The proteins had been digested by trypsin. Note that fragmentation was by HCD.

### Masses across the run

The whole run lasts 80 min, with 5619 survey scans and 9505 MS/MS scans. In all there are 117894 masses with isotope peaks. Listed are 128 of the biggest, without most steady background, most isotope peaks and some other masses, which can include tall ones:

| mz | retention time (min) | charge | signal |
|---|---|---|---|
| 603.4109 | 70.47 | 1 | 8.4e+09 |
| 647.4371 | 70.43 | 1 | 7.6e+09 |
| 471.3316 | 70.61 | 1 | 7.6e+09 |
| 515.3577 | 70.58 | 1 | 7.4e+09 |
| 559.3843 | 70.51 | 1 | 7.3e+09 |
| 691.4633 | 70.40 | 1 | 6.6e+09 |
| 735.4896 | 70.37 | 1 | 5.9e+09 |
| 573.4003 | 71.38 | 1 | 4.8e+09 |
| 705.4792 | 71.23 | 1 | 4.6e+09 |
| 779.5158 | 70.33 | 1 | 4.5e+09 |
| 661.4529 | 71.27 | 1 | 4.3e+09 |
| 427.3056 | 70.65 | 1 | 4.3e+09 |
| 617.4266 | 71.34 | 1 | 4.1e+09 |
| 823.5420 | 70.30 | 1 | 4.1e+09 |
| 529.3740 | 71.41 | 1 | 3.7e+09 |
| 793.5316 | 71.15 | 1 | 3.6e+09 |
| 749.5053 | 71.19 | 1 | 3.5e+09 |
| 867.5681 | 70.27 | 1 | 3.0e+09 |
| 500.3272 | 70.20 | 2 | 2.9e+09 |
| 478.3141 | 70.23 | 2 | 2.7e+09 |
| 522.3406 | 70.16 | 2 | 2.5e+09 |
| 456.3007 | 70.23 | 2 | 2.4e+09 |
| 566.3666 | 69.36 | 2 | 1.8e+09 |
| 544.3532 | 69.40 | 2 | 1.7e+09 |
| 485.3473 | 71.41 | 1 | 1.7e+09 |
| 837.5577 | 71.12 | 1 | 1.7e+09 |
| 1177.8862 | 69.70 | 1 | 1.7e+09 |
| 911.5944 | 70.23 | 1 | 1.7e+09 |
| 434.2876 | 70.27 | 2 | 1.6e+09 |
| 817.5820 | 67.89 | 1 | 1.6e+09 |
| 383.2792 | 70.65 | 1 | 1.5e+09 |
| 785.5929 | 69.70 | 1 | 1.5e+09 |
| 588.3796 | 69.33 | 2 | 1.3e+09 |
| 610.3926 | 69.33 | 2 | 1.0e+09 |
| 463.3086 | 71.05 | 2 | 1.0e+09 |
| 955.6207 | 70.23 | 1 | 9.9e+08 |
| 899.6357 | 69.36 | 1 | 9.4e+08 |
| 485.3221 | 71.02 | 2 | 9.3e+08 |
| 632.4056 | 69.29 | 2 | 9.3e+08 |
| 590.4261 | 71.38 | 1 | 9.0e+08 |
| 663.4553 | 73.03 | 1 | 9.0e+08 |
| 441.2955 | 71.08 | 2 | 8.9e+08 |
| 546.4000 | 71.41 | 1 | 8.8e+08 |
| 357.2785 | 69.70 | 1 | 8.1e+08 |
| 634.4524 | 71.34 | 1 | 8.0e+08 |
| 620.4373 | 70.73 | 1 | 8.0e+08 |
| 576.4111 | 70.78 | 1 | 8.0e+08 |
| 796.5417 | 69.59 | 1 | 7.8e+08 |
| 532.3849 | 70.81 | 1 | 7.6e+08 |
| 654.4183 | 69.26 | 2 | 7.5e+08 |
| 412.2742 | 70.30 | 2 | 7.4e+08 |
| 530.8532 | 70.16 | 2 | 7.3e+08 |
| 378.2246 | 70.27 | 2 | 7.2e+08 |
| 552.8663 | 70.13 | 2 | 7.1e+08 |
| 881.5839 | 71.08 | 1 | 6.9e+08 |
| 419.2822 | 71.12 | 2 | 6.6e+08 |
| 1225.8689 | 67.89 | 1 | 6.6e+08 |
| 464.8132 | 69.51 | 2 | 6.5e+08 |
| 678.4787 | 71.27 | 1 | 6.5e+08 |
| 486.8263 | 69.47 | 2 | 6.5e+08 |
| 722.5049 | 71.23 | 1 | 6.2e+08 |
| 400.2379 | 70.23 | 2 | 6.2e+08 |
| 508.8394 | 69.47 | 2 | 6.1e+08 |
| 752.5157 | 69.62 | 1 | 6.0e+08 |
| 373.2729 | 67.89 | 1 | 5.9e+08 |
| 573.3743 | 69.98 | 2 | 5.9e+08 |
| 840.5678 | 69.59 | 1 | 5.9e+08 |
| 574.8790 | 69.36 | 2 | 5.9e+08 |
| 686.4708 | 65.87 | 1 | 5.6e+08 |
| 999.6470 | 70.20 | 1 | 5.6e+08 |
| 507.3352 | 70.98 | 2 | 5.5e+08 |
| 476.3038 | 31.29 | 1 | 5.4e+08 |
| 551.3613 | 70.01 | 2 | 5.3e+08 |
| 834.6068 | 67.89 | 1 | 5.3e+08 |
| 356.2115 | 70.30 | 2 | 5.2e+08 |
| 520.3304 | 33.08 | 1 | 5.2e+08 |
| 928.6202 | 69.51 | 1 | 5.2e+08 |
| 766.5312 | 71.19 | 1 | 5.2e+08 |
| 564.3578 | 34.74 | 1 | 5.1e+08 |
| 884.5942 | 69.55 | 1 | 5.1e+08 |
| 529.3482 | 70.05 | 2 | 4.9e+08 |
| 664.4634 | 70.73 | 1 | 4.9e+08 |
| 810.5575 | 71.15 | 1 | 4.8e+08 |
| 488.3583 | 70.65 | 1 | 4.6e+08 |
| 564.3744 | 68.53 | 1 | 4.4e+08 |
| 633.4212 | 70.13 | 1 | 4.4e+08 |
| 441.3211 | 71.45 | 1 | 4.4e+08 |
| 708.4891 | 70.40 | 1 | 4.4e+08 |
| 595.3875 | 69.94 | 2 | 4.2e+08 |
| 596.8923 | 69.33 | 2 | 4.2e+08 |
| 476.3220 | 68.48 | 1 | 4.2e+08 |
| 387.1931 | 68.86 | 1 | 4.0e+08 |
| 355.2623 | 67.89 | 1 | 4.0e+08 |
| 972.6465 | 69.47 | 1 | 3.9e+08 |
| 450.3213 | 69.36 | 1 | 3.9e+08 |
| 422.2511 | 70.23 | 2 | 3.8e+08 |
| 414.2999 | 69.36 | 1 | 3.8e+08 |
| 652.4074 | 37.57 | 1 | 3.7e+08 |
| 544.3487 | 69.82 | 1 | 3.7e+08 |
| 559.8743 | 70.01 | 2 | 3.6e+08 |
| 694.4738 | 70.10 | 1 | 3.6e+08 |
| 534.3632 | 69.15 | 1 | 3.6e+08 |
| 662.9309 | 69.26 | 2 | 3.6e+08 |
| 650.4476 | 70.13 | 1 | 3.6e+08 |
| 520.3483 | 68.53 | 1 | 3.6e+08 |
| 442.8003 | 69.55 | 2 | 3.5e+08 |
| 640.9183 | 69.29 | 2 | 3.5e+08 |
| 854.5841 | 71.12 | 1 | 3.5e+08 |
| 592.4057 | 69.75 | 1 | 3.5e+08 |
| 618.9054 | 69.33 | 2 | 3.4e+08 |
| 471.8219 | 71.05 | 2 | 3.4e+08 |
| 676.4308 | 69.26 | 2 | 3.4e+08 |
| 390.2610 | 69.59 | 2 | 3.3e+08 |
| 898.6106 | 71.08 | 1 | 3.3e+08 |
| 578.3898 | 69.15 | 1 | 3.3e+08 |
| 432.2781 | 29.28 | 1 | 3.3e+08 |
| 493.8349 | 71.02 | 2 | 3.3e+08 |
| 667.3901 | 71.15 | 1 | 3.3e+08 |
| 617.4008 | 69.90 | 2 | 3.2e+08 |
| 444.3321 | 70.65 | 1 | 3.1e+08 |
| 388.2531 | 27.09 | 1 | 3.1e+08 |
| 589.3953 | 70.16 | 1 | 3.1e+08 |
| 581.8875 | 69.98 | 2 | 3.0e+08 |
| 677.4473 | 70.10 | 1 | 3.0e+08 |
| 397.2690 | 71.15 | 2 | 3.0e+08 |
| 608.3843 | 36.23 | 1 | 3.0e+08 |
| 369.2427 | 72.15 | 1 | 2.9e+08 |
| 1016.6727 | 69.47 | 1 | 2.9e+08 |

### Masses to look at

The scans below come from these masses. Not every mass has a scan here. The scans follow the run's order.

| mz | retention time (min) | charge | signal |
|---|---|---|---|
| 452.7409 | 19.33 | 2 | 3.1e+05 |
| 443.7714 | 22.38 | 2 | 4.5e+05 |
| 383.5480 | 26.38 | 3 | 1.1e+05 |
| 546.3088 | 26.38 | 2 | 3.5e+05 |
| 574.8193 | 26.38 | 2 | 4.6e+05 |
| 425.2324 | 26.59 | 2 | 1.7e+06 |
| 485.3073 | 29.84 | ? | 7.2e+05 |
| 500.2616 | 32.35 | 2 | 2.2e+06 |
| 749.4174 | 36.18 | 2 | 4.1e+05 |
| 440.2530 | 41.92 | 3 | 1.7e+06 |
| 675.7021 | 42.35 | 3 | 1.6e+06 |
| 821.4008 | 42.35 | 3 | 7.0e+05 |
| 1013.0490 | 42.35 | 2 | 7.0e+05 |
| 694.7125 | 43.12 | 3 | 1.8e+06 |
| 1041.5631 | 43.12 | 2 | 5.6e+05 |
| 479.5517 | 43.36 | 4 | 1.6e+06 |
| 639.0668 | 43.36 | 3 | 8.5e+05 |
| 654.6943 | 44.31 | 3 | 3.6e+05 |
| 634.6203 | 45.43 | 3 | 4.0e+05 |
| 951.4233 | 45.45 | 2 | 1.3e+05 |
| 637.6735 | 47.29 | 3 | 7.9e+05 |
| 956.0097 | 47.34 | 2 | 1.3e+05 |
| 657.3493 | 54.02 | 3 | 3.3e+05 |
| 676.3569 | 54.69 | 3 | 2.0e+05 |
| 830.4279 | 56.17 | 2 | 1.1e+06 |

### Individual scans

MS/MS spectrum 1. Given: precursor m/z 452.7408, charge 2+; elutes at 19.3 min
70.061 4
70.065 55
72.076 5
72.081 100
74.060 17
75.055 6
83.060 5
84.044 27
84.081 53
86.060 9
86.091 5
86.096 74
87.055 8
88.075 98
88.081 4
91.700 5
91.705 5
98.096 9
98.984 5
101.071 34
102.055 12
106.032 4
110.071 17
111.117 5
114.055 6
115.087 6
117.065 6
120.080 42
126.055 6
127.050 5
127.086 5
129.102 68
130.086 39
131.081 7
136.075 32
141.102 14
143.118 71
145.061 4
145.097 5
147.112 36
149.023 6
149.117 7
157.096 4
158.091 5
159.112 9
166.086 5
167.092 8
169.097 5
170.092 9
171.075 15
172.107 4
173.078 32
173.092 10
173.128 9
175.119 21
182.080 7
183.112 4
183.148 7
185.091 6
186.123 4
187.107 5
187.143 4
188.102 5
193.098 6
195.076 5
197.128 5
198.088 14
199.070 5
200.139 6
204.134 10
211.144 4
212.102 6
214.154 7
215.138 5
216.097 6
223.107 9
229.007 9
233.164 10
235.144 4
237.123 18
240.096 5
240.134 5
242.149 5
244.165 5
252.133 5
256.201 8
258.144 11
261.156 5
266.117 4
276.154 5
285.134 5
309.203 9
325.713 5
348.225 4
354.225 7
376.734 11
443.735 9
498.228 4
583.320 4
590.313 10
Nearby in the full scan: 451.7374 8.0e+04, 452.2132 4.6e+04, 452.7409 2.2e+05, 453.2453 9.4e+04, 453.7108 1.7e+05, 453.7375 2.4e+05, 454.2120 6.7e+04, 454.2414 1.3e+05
Interpretation: QSVSNLEK, tentative
Marked peaks: 72.081 [Imm-V] | 84.044 [Imm-E-H2O] | 84.081 [Imm-K-NH3] | 86.096 [Imm-L/I] | 87.055 [Imm-N] | 101.071 [a1] | 102.055 [Imm-E] | 129.102 [y1-H2O] | 130.086 [y1-NH3] | 147.112 [y1] | 188.102 [a2] | 198.088 [b2-H2O] | 199.070 [b2-NH3] | 216.097 [b2] | 258.144 [y2-H2O] | 276.154 [y2] | 443.735 [p-H2O(2+)] | 498.228 [b5-H2O] | 590.313 [y5]

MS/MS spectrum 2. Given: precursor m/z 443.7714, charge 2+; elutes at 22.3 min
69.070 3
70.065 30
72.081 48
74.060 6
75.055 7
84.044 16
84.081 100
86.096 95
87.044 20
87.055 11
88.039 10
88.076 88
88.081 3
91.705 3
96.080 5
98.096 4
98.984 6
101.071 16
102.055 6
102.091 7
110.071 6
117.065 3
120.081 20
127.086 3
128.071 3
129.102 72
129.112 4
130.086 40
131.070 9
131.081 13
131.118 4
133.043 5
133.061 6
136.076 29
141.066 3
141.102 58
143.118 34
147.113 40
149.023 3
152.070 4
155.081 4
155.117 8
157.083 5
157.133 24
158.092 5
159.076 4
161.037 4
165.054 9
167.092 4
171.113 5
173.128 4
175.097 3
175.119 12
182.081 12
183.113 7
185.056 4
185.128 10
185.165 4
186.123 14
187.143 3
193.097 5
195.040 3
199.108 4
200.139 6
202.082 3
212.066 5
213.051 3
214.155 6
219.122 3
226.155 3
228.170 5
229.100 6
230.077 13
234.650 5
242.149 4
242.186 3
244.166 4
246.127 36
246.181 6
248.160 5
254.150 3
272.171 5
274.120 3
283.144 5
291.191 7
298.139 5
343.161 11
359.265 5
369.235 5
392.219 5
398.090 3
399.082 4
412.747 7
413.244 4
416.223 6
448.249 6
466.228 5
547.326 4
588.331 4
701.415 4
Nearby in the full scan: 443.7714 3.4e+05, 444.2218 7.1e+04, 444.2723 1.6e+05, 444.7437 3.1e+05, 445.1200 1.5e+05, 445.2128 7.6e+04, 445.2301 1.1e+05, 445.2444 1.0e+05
Interpretation: [+57.0215]-KLNDLVK, tentative
Marked peaks: 72.081 [Imm-V] | 84.081 [Imm-K-NH3] | 86.096 [Imm-L/I] | 87.055 [Imm-N] | 88.039 [Imm-D] | 129.102 [y1-H2O] | 130.086 [y1-NH3] | 147.113 [y1] | 186.123 [b1] | 228.170 [y2-H2O] | 246.181 [y2] | 343.161 [internal LND] | 359.265 [y3] | 413.244 [b3] | 588.331 [y5] | 701.415 [y6]

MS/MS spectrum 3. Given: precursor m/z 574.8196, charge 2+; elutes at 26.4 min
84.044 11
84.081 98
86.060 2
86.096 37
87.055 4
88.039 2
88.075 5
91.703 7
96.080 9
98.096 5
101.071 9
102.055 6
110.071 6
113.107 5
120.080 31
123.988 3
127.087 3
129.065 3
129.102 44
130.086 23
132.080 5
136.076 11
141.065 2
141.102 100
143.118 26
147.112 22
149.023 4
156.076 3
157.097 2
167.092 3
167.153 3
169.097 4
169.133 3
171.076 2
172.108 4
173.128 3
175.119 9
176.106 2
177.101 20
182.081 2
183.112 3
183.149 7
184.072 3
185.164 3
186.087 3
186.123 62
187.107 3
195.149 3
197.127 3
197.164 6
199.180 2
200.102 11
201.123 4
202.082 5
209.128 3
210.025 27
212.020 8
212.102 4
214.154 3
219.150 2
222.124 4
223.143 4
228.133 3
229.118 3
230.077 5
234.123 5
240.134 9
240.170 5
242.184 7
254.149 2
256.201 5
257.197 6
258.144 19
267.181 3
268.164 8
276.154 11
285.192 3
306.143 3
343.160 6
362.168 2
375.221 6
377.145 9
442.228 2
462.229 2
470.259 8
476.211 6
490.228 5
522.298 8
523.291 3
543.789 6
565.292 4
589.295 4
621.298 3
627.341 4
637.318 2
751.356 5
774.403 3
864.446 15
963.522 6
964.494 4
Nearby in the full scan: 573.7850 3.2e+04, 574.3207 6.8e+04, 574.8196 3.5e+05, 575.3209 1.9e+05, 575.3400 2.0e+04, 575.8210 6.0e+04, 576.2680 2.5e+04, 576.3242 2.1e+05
Interpretation: [+57.0215]-KVINDFVEK, good
Marked peaks: 84.044 [Imm-E-H2O] | 84.081 [Imm-K-NH3] | 86.096 [Imm-L/I] | 87.055 [Imm-N] | 88.039 [Imm-D] | 102.055 [Imm-E] | 120.080 [Imm-F] | 129.102 [y1-H2O] | 130.086 [y1-NH3] | 147.112 [y1] | 186.123 [b1] | 257.197 [a2] | 258.144 [y2-H2O] | 267.181 [b2-H2O] | 268.164 [b2-NH3] | 276.154 [y2] | 285.192 [b2] | 343.160 [internal IND] | 362.168 [internal DFV] | 375.221 [y3] | 377.145 [internal NDF] | 442.228 [internal VIND] | 476.211 [internal NDFV] | 490.228 [internal INDF] | 522.298 [y4] | 627.341 [b5] | 637.318 [y5] | 751.356 [y6] | 774.403 [b6] | 864.446 [y7] | 963.522 [y8]

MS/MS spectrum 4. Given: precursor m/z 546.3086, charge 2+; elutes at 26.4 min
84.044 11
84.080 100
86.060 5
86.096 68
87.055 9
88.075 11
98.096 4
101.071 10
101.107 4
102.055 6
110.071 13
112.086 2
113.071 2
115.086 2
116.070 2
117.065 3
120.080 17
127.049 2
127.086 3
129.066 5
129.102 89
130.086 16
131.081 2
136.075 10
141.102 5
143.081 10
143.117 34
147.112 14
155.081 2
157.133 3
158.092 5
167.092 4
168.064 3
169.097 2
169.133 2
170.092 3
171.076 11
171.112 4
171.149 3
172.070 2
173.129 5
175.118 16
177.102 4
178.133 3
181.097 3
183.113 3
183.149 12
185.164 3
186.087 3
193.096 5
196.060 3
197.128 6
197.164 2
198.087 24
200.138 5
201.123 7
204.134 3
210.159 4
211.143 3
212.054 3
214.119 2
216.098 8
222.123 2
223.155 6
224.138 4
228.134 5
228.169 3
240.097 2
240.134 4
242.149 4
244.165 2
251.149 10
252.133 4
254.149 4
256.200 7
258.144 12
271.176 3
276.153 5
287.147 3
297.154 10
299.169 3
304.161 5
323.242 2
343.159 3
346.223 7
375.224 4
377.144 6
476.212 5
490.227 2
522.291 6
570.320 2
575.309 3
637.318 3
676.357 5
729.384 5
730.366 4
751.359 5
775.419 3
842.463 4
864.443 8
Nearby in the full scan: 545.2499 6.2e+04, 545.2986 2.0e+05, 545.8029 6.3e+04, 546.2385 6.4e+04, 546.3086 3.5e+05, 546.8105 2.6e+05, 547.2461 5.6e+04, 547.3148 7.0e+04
Against scan 3, this peptide measures about 57.02 Da lighter. Recurring here: that scan's y1, y2, y3, y4, y5, y6 and y7. Shifted by that mass: that scan's b2 to 228.169, b5 to 570.320.
Interpretation: KVINDFVEK, firm
Marked peaks: 84.044 [Imm-E-H2O] | 84.080 [Imm-K-NH3] | 86.096 [Imm-L/I] | 87.055 [Imm-N] | 101.107 [a1] | 102.055 [Imm-E] | 120.080 [Imm-F] | 129.102 [y1-H2O] | 130.086 [y1-NH3] | 147.112 [y1] | 210.159 [b2-H2O] | 211.143 [b2-NH3] | 228.169 [b2] | 258.144 [y2-H2O] | 276.153 [y2] | 323.242 [b3-H2O] | 343.159 [internal IND] | 375.224 [y3] | 377.144 [internal NDF] | 476.212 [internal NDFV] | 490.227 [internal INDF] | 522.291 [y4] | 570.320 [b5] | 637.318 [y5] | 751.359 [y6] | 864.443 [y7]

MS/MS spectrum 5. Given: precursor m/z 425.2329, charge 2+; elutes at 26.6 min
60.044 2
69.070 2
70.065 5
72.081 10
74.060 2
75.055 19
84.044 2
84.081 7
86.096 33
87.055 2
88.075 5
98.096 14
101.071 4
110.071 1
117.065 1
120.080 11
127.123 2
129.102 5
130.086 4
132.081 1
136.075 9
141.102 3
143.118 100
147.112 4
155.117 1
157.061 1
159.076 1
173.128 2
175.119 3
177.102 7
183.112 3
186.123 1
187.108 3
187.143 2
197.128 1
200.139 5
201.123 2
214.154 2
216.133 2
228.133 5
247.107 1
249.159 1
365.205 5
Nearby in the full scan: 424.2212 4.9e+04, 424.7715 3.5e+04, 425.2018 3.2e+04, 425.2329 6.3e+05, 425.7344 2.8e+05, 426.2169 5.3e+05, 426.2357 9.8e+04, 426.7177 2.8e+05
Interpretation: unknown

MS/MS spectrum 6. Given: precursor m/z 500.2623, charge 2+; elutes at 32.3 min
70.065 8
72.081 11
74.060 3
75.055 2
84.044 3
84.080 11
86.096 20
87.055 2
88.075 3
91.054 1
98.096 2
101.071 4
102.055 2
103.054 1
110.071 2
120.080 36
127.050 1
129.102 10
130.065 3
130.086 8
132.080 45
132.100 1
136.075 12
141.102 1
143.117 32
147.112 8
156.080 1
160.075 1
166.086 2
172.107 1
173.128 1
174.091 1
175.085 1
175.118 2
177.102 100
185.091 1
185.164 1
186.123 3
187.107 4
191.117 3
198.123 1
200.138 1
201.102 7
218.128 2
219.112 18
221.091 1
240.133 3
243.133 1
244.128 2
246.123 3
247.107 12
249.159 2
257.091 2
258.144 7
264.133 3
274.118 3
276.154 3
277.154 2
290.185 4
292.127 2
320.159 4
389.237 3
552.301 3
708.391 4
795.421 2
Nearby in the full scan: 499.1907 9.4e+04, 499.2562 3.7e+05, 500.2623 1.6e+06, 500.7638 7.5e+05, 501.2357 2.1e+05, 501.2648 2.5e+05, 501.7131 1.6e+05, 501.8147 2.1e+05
Interpretation: [+57.0215]-FSGVYLEK, fair
Marked peaks: 72.081 [Imm-V] | 84.044 [Imm-E-H2O] | 84.080 [Imm-K-NH3] | 86.096 [Imm-L/I] | 102.055 [Imm-E] | 120.080 [Imm-F] | 129.102 [y1-H2O] | 130.086 [y1-NH3] | 136.075 [Imm-Y] | 147.112 [y1] | 177.102 [a1] | 243.133 [internal LE] | 244.128 [internal SGV] | 249.159 [internal YL-CO] | 258.144 [y2-H2O] | 264.133 [a2] | 274.118 [b2-H2O] | 276.154 [y2] | 277.154 [internal YL] | 292.127 [b2] | 320.159 [internal GVY] | 389.237 [y3] | 552.301 [y4] | 708.391 [y6] | 795.421 [y7]

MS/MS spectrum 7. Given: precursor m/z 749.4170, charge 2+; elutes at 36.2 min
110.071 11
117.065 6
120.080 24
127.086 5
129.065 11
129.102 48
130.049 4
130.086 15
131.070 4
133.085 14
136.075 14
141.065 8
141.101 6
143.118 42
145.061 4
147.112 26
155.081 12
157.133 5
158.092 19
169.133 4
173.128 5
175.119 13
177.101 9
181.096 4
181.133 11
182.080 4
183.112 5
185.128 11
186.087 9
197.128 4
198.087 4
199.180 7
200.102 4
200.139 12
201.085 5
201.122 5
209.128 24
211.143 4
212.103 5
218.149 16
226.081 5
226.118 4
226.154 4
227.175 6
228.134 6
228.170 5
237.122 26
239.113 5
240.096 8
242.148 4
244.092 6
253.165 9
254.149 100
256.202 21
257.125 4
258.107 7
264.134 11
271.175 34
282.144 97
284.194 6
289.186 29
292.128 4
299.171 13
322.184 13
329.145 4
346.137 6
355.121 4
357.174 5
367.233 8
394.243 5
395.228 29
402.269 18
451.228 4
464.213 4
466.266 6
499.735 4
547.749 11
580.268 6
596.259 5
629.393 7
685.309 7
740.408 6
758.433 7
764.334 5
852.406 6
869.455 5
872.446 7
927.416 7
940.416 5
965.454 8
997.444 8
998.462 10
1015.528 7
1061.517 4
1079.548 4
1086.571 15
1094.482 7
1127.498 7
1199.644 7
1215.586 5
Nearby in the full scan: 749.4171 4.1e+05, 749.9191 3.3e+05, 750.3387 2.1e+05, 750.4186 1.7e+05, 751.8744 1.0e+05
Interpretation: [+57.0215]-QLLAEQENIIAAK, fair
Marked peaks: 129.102 [y1-H2O] | 130.086 [y1-NH3] | 147.112 [y1] | 158.092 [a1] | 186.087 [b1] | 200.139 [y2-H2O] | 201.122 [y2-NH3] | 218.149 [y2] | 271.175 [a2] | 282.144 [b2-NH3] | 289.186 [y3] | 299.171 [b2] | 329.145 [internal AEQ] | 357.174 [internal ENI] | 394.243 [b3-H2O] | 395.228 [b3-NH3] | 402.269 [y4] | 466.266 [b4-NH3] | 629.393 [y6] | 740.408 [b6] | 758.433 [y7] | 852.406 [b7-NH3] | 869.455 [y8-NH3] | 965.454 [b8-H2O] | 1015.528 [y9] | 1079.548 [b9-NH3] | 1086.571 [y10] | 1199.644 [y11]

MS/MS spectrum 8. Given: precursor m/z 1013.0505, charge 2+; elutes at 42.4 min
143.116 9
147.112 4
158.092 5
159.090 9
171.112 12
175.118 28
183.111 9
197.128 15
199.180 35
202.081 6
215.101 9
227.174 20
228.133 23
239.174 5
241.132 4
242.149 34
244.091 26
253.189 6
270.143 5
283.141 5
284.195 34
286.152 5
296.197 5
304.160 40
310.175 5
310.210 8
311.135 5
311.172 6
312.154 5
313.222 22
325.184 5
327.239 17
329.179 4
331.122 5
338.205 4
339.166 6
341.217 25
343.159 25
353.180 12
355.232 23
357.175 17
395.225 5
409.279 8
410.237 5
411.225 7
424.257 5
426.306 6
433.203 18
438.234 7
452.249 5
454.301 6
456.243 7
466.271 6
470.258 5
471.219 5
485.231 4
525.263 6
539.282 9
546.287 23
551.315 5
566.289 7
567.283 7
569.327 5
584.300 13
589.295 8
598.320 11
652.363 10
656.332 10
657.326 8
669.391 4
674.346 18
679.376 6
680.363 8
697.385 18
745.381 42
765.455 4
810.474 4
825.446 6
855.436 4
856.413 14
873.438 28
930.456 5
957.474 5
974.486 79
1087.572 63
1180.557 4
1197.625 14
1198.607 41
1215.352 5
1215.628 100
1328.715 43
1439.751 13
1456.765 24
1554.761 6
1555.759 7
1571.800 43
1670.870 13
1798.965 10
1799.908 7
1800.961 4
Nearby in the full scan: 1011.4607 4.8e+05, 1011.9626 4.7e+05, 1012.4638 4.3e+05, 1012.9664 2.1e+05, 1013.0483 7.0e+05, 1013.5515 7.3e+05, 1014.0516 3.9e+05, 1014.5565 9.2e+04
Interpretation: IIGAVDQIQLTQAQLEER, firm
Marked peaks: 143.116 [internal IG-CO] | 158.092 [y1-NH3] | 171.112 [internal IG] | 175.118 [y1] | 199.180 [a2] | 215.101 [internal VD] | 227.174 [b2] | 228.133 [internal GAV] | 242.149 [internal QI] | 244.091 [internal DQ] | 284.195 [b3] | 286.152 [y2-H2O] | 304.160 [y2] | 327.239 [a4] | 341.217 [internal IGAV] | 343.159 [internal VDQ] | 355.232 [b4] | 357.175 [internal DQI] | 426.306 [a5] | 433.203 [y3] | 454.301 [b5] | 456.243 [internal VDQI] | 485.231 [internal DQIQ] | 546.287 [y4] | 551.315 [b6-H2O] | 569.327 [b6] | 656.332 [y5-H2O] | 669.391 [a7] | 674.346 [y5] | 679.376 [b7-H2O] | 680.363 [b7-NH3] | 697.385 [b7] | 745.381 [y6] | 810.474 [b8] | 855.436 [y7-H2O] | 856.413 [y7-NH3] | 873.438 [y7] | 974.486 [y8] | 1087.572 [y9] | 1197.625 [y10-H2O] | 1198.607 [y10-NH3] | 1215.628 [y10] | 1328.715 [y11] | 1439.751 [y12-NH3] | 1456.765 [y12] | 1554.761 [y13-NH3] | 1555.759 [y13-NH3+i] | 1571.800 [y13] | 1670.870 [y14]

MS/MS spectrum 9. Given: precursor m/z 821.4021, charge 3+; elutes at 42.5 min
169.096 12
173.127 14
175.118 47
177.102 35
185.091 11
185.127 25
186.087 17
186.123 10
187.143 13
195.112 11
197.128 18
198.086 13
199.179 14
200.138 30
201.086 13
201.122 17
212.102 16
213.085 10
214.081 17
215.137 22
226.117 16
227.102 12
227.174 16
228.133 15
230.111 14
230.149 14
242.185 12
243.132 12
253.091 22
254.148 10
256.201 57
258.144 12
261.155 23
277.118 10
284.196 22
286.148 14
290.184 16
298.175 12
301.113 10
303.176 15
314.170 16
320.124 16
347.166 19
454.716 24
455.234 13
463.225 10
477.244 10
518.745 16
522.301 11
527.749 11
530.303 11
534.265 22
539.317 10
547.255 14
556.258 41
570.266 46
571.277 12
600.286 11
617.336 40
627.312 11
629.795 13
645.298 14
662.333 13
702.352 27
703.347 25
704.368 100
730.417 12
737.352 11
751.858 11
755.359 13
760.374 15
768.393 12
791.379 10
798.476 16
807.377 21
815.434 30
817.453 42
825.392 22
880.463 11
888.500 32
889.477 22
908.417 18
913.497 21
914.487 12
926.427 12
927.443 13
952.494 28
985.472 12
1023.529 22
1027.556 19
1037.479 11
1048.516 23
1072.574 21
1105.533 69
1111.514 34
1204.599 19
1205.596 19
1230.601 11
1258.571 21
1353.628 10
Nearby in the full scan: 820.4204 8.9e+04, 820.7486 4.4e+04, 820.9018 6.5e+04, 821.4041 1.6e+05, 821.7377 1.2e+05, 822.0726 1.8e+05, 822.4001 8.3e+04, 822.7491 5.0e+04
Interpretation: [+57.0215]-FLHDPSATQGFVGC[+57.0215]ALSSNIQR, tentative; FLH[+57.0215]DPSATQGFVGC[+57.0215]ALSSNIQR, speculative
Marked peaks (top candidate): 173.127 [internal LS-CO] | 175.118 [y1] | 177.102 [a1] | 185.091 [internal PS] | 185.127 [internal AL] | 186.087 [internal QG] | 200.138 [internal NI-CO] | 201.122 [internal LS] | 212.102 [internal TQ-H2O] | 213.085 [internal DP] | 228.133 [internal NI] | 230.111 [internal TQ] | 253.091 [internal HD] | 286.148 [y2-NH3] | 290.184 [a2] | 303.176 [y2] | 454.716 [b8-H2O(2+)] | 455.234 [b3] | 463.225 [internal LHDP] | 518.745 [b9-H2O(2+)] | 527.749 [b9(2+)] | 530.303 [y4] | 547.255 [b10-H2O(2+)] | 556.258 [b10(2+)] | 570.266 [b4] | 617.336 [y5] | 629.795 [b11(2+)] | 704.368 [y6] | 760.374 [y14-NH3(2+)] | 807.377 [b7-H2O] | 817.453 [y7] | 825.392 [b7] | 888.500 [y8] | 908.417 [b8-H2O] | 926.427 [b8] | 1037.479 [b9-NH3] | 1048.516 [y9] | 1105.533 [y10] | 1111.514 [b10] | 1204.599 [y11] | 1205.596 [y11+i] | 1258.571 [b11]

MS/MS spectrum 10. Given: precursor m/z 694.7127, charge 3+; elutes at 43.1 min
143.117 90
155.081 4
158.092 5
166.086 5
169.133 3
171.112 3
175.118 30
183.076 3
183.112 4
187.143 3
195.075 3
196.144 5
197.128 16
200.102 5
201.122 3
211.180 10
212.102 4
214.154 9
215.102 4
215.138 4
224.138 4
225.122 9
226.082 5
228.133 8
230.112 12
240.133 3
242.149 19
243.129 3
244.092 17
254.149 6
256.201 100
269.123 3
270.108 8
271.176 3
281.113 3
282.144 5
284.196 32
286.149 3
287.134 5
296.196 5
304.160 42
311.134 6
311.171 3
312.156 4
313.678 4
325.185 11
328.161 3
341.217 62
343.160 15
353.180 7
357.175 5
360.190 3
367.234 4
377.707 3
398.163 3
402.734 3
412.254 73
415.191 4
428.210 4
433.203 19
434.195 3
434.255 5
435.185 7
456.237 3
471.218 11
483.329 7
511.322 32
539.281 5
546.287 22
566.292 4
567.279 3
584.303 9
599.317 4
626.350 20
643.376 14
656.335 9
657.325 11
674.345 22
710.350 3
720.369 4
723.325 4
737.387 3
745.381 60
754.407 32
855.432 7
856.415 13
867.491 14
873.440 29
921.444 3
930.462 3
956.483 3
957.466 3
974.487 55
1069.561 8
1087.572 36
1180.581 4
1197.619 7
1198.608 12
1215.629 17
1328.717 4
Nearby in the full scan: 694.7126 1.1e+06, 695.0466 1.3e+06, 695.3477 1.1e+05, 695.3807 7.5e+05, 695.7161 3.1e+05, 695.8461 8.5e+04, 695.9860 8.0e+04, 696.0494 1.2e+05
Relative to scan 8, the neutral mass is about 57.03 Da heavier. Recurring here: scan 8's y4, y5, y6, y7, y8, y9, y10 and y11. Shifted by that mass: that scan's b2 to 284.196, b3 to 341.217, b4 to 412.254, b5 to 511.322, b6 to 626.350.
Interpretation: [+57.0215]-IIGAVDQIQLTQAQLEER, good
Marked peaks: 143.117 [a1] | 158.092 [y1-NH3] | 171.112 [b1] | 175.118 [y1] | 187.143 [internal LT-CO] | 197.128 [internal LT-H2O] | 200.102 [internal QA] | 212.102 [internal TQ-H2O] | 214.154 [internal QI-CO] | 215.102 [internal VD] | 215.138 [internal LT] | 228.133 [internal GAV] | 230.112 [internal TQ] | 242.149 [internal QI] | 244.092 [internal DQ] | 256.201 [a2] | 284.196 [b2] | 286.149 [y2-H2O] | 287.134 [y2-NH3] | 304.160 [y2] | 328.161 [internal QAQ] | 341.217 [b3] | 343.160 [internal VDQ] | 357.175 [internal DQI] | 412.254 [b4] | 415.191 [y3-H2O] | 433.203 [y3] | 483.329 [a5] | 511.322 [b5] | 546.287 [y4] | 599.317 [y10-H2O(2+)] | 626.350 [b6] | 656.335 [y5-H2O] | 657.325 [y5-NH3] | 674.345 [y5] | 720.369 [y12-NH3(2+)] | 737.387 [b7-NH3] | 745.381 [y6] | 754.407 [b7] | 855.432 [y7-H2O] | 856.415 [y7-NH3] | 867.491 [b8] | 873.440 [y7] | 956.483 [y8-H2O] | 957.466 [y8-NH3] | 974.487 [y8] | 1069.561 [y9-H2O] | 1087.572 [y9] | 1197.619 [y10-H2O] | 1198.608 [y10-NH3] | 1215.629 [y10] | 1328.717 [y11]

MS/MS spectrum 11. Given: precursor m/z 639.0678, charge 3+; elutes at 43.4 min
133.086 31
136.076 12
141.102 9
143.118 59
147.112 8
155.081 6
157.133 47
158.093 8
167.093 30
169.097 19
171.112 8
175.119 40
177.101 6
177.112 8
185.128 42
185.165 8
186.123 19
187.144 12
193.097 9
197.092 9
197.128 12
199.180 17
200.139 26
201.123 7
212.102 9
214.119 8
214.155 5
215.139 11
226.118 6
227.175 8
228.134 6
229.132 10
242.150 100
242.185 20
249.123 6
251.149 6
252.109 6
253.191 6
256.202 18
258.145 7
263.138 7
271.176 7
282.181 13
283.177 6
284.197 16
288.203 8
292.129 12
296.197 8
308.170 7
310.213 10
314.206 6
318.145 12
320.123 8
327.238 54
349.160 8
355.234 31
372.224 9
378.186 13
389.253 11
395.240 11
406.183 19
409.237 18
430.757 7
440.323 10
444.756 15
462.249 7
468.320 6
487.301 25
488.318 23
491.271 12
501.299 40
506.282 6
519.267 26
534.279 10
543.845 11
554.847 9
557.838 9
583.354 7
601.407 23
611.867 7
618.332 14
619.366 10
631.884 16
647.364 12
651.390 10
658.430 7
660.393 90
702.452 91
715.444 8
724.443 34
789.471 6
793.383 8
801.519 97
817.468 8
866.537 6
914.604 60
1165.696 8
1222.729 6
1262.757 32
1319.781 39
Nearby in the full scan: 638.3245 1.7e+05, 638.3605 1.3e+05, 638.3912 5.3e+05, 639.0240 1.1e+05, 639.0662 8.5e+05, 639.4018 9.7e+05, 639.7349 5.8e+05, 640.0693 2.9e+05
Interpretation: LAGLLKPGGH[+57.0215]LVTLVTLR, good
Marked peaks: 143.118 [internal GL-CO] | 155.081 [internal PG] | 157.133 [a2] | 158.093 [y1-NH3] | 171.112 [internal GL] | 175.119 [y1] | 185.128 [b2] | 186.123 [y3-H2O(2+)] | 187.144 [internal TL-CO] | 197.128 [internal TL-H2O] | 199.180 [internal LL-CO] | 201.123 [internal VT] | 212.102 [internal PGG] | 214.155 [a3] | 215.139 [internal TL] | 227.175 [internal LL] | 242.150 [b3] | 242.185 [internal LK] | 252.109 [internal GH[+57.0215]] | 271.176 [y2-NH3] | 283.177 [internal KPG] | 284.197 [internal GLL] | 288.203 [y2] | 296.197 [internal LVT-H2O] | 308.170 [internal H[+57.0215]L] | 314.206 [internal LVT] | 327.238 [a4] | 355.234 [b4] | 372.224 [y3-NH3] | 389.253 [y3] | 406.183 [internal PGGH[+57.0215]] | 440.323 [a5] | 468.320 [b5] | 488.318 [y4] | 501.299 [b10(2+)] | 519.267 [internal PGGH[+57.0215]L] | 554.847 [y9(2+)] | 557.838 [b11(2+)] | 583.354 [y10(2+)] | 601.407 [y5] | 611.867 [y11(2+)] | 618.332 [internal PGGH[+57.0215]LV] | 651.390 [y12-H2O(2+)] | 660.393 [y12(2+)] | 702.452 [y6] | 724.443 [y13(2+)] | 801.519 [y7] | 914.604 [y8] | 1165.696 [y10] | 1222.729 [y11] | 1319.781 [y12]

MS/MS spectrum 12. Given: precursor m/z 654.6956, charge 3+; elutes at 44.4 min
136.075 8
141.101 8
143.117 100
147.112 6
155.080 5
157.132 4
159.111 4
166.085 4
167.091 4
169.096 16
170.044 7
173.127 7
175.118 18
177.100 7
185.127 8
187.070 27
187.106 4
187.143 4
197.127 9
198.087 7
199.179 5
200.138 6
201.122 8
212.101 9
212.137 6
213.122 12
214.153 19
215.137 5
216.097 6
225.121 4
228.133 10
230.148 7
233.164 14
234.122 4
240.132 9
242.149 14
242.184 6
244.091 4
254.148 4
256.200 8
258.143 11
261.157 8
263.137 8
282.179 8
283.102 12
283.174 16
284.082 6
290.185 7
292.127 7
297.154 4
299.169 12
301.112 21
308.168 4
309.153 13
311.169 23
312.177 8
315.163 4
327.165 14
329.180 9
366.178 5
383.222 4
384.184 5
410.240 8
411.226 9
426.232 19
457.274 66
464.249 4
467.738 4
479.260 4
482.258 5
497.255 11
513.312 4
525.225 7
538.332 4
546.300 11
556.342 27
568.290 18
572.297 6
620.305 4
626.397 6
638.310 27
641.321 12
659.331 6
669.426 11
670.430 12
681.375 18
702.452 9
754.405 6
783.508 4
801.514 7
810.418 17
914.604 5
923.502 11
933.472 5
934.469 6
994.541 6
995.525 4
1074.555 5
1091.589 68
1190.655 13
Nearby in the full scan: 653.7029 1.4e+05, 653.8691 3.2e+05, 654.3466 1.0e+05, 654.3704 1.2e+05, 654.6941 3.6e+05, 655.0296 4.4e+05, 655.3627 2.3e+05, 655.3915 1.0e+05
Interpretation: [+57.0215]-ISSVQSIVPALEIANAHR, fair
Marked peaks: 143.117 [a1] | 175.118 [y1] | 230.148 [a2] | 240.132 [b2-H2O] | 258.143 [b2] | 282.179 [internal PAL] | 297.154 [internal SVQ-H2O] | 299.169 [internal IAN] | 311.169 [internal QSI-H2O] | 312.177 [y2] | 315.163 [internal SVQ] | 327.165 [b3-H2O] | 329.180 [internal QSI] | 426.232 [b4-H2O] | 497.255 [y4] | 546.300 [y10(2+)] | 568.290 [y5] | 572.297 [b5] | 641.321 [b6-H2O] | 659.331 [b6] | 681.375 [y6] | 754.405 [b7-H2O] | 810.418 [y7] | 923.502 [y8] | 994.541 [y9] | 1074.555 [y10-NH3] | 1091.589 [y10] | 1190.655 [y11]

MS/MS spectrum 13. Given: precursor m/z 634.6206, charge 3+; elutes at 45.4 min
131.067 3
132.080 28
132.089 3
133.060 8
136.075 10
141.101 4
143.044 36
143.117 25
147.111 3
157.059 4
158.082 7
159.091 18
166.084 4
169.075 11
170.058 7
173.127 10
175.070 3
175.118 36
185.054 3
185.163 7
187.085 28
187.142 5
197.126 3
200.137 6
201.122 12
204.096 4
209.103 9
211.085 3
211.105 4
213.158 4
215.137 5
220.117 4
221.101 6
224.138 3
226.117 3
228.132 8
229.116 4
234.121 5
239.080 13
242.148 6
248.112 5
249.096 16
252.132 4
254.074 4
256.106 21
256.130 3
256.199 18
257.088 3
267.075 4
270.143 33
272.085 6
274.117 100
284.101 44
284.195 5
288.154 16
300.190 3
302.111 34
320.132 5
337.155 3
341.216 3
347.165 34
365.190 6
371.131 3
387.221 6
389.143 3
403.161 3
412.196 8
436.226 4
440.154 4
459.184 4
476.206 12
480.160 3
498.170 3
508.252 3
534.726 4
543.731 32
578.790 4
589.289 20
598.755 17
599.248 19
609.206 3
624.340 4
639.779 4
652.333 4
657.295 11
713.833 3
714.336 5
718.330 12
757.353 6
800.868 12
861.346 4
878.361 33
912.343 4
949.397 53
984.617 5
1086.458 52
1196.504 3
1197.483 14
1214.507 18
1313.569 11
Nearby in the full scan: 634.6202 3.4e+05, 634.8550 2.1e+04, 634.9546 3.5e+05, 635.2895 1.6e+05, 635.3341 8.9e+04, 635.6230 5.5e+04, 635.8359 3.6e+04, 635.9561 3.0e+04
Interpretation: DWSSIVQHAC[+57.0215]ELEGDR, good
Marked peaks: 157.059 [internal SS-H2O] | 159.091 [Imm-W] | 173.127 [internal SI-CO] | 175.070 [internal SS] | 175.118 [y1] | 185.163 [internal IV-CO] | 200.137 [internal VQ-CO] | 201.122 [internal SI] | 209.103 [internal HA] | 213.158 [internal IV] | 228.132 [internal VQ] | 270.143 [internal SSI-H2O] | 274.117 [a2] | 284.101 [b2-H2O] | 288.154 [internal SSI] | 300.190 [internal SIV] | 302.111 [b2] | 341.216 [internal IVQ] | 347.165 [y3] | 365.190 [internal VQH] | 371.131 [b3-H2O] | 387.221 [internal SSIV] | 389.143 [b3] | 403.161 [internal C[+57.0215]EL] | 436.226 [internal VQHA] | 459.184 [y4-NH3] | 476.206 [y4] | 498.170 [internal HAC[+57.0215]E] | 534.726 [y9-H2O(2+)] | 543.731 [y9(2+)] | 589.289 [y5] | 598.755 [y10-H2O(2+)] | 599.248 [y10-NH3(2+)] | 657.295 [y11(2+)] | 718.330 [y6] | 757.353 [y13(2+)] | 800.868 [y14(2+)] | 878.361 [y7] | 949.397 [y8] | 1086.458 [y9] | 1196.504 [y10-H2O] | 1197.483 [y10-NH3] | 1214.507 [y10]

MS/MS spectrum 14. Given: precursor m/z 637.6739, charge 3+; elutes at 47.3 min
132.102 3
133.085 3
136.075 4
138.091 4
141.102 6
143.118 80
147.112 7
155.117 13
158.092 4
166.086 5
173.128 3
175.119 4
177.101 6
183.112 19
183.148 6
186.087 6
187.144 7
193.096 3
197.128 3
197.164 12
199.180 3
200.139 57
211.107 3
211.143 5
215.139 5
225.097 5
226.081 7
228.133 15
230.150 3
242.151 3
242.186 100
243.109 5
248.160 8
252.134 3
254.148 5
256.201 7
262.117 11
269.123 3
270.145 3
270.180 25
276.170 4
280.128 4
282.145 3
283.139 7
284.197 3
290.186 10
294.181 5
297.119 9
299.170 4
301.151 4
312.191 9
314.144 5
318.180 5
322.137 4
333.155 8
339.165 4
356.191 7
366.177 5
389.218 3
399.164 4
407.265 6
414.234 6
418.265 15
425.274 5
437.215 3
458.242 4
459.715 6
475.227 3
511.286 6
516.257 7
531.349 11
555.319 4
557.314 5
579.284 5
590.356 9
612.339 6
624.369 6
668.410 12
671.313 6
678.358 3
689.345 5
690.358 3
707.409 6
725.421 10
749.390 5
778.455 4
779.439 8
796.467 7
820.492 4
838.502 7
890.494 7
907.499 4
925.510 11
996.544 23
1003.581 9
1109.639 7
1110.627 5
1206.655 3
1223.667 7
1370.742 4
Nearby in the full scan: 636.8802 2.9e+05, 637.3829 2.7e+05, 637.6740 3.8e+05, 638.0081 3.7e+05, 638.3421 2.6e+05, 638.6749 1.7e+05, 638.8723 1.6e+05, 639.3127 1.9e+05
Interpretation: NLQNAFNLAEQHLGLTK, firm
Marked peaks: 147.112 [y1] | 200.139 [a2] | 211.107 [b2-NH3] | 228.133 [b2] | 230.150 [y2-H2O] | 248.160 [y2] | 284.197 [internal LGL] | 299.170 [internal NLA] | 314.144 [internal QNA] | 333.155 [internal NAF] | 339.165 [b3-NH3] | 356.191 [b3] | 418.265 [y4] | 531.349 [y5] | 555.319 [y10(2+)] | 612.339 [y11(2+)] | 668.410 [y6] | 671.313 [b6-NH3] | 778.455 [y7-H2O] | 779.439 [y7-NH3] | 796.467 [y7] | 907.499 [y8-H2O] | 925.510 [y8] | 996.544 [y9] | 1109.639 [y10] | 1206.655 [y11-NH3] | 1223.667 [y11] | 1370.742 [y12]

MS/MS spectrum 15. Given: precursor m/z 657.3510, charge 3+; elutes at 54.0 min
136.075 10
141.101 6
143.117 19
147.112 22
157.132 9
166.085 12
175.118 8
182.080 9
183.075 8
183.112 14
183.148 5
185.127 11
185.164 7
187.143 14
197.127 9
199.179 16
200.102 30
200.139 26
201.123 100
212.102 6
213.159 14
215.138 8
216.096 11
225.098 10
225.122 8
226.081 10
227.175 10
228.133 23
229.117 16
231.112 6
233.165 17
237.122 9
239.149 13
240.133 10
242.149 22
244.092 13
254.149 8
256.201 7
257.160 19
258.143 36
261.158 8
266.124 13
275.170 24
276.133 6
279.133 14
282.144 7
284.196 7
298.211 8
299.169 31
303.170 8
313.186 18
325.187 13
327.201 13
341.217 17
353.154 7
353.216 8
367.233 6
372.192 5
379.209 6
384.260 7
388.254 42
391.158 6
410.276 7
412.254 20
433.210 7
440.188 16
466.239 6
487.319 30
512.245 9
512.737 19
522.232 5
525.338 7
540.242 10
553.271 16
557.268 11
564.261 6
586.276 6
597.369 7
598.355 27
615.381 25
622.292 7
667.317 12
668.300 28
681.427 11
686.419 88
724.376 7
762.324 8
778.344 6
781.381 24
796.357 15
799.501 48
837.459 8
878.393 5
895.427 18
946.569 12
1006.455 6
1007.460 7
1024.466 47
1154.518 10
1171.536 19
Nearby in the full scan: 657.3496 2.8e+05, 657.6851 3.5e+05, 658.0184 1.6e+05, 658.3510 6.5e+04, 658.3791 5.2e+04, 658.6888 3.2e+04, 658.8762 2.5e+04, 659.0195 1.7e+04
Interpretation: DLSSHQLNEFLAQVLQK, firm
Marked peaks: 147.112 [y1] | 157.132 [internal LA-CO] | 185.127 [internal LA] | 185.164 [internal VL-CO] | 200.102 [internal AQ] | 200.139 [internal LN-CO] | 201.123 [a2] | 213.159 [internal VL] | 216.096 [internal NE-CO] | 225.098 [internal SH] | 226.081 [internal NE-H2O] | 228.133 [internal LN] | 229.117 [b2] | 233.165 [internal FL-CO] | 242.149 [internal QL] | 244.092 [internal NE] | 257.160 [y2-H2O] | 258.143 [y2-NH3] | 261.158 [internal FL] | 266.124 [internal HQ] | 275.170 [y2] | 299.169 [internal AQV] | 313.186 [internal LAQ] | 341.217 [internal QVL] | 353.154 [internal SHQ] | 379.209 [internal HQL] | 388.254 [y3] | 391.158 [internal NEF] | 412.254 [internal LAQV] | 440.188 [internal SSHQ] | 466.239 [internal SHQL] | 487.319 [y4] | 512.245 [a5] | 512.737 [b9(2+)] | 522.232 [b5-H2O] | 540.242 [b5] | 586.276 [b10(2+)] | 598.355 [y5-NH3] | 615.381 [y5] | 668.300 [b6] | 686.419 [y6] | 781.381 [b7] | 799.501 [y7] | 878.393 [b8-NH3] | 895.427 [b8] | 946.569 [y8] | 1006.455 [b9-H2O] | 1007.460 [b9-H2O+i] | 1024.466 [b9] | 1154.518 [b10-NH3] | 1171.536 [b10]

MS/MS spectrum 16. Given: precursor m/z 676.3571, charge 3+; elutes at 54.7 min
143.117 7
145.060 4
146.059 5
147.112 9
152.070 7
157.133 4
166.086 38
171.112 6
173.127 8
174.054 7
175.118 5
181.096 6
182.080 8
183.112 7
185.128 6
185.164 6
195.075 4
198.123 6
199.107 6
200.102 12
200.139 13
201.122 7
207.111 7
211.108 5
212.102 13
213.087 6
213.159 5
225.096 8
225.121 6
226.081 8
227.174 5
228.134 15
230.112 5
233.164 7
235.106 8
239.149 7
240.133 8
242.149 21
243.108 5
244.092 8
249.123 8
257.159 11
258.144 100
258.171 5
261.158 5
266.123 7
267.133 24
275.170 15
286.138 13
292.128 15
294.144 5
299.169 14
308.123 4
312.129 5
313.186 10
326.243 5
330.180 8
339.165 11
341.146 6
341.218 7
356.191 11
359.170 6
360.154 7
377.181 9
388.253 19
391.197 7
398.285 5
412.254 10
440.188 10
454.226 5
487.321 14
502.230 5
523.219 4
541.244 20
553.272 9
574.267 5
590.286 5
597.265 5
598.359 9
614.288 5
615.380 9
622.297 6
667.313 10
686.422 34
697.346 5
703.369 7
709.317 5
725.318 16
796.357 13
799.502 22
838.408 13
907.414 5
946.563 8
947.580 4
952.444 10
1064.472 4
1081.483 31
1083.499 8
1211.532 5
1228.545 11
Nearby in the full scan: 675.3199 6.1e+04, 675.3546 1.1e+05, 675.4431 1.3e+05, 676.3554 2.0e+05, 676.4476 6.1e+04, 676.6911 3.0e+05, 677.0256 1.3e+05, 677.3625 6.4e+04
Compared with scan 15, the neutral mass is about 57.02 Da heavier. The peaks in common include scan 15's y1, y2, y3, y4, y5, y6, y7 and y8. Shifted by that mass: that scan's b2 to 286.138, b5 to 597.265, b6 to 725.318, b7 to 838.408, b8 to 952.444.
Interpretation: [+57.0215]-DLSSHQLNEFLAQVLQK, fair
Marked peaks: 145.060 [a1] | 147.112 [y1] | 257.159 [y2-H2O] | 258.144 [a2] | 275.170 [y2] | 286.138 [b2] | 299.169 [internal AQV] | 312.129 [internal SSH] | 313.186 [internal LAQ] | 341.218 [internal QVL] | 356.191 [internal QLN] | 388.253 [y3] | 412.254 [internal LAQV] | 440.188 [internal SSHQ] | 487.321 [y4] | 541.244 [b9(2+)] | 597.265 [b5] | 598.359 [y5-NH3] | 615.380 [y5] | 686.422 [y6] | 725.318 [b6] | 799.502 [y7] | 838.408 [b7] | 946.563 [y8] | 952.444 [b8] | 1064.472 [b9-NH3] | 1081.483 [b9] | 1211.532 [b10-NH3] | 1228.545 [b10]

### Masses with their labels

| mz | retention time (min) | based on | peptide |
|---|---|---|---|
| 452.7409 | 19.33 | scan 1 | QSVSNLEK (only a guess) |
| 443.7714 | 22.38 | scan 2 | [+57.0215]-KLNDLVK (uncertain) |
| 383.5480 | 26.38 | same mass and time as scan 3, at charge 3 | [+57.0215]-KVINDFVEK |
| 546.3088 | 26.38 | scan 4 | KVINDFVEK |
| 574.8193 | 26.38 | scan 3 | [+57.0215]-KVINDFVEK |
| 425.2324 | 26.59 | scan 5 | unassigned |
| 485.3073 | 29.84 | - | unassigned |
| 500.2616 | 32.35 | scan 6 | [+57.0215]-FSGVYLEK (uncertain) |
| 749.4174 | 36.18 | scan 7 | [+57.0215]-QLLAEQENIIAAK (uncertain) |
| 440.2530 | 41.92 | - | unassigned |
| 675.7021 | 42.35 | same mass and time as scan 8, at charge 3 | IIGAVDQIQLTQAQLEER |
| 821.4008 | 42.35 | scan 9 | [+57.0215]-FLHDPSATQGFVGC[+57.0215]ALSSNIQR (only a guess) |
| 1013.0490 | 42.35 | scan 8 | IIGAVDQIQLTQAQLEER |
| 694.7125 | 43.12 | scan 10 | [+57.0215]-IIGAVDQIQLTQAQLEER |
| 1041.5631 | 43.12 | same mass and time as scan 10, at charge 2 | [+57.0215]-IIGAVDQIQLTQAQLEER |
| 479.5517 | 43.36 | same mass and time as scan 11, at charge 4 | LAGLLKPGGH[+57.0215]LVTLVTLR |
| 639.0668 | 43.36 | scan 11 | LAGLLKPGGH[+57.0215]LVTLVTLR |
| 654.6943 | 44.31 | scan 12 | [+57.0215]-ISSVQSIVPALEIANAHR (uncertain) |
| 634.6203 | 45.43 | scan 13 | DWSSIVQHAC[+57.0215]ELEGDR |
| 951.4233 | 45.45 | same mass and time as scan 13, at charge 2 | DWSSIVQHAC[+57.0215]ELEGDR |
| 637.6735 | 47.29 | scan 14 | NLQNAFNLAEQHLGLTK |
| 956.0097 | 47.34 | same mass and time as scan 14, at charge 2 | NLQNAFNLAEQHLGLTK |
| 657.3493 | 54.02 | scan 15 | DLSSHQLNEFLAQVLQK |
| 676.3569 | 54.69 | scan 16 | [+57.0215]-DLSSHQLNEFLAQVLQK (uncertain) |
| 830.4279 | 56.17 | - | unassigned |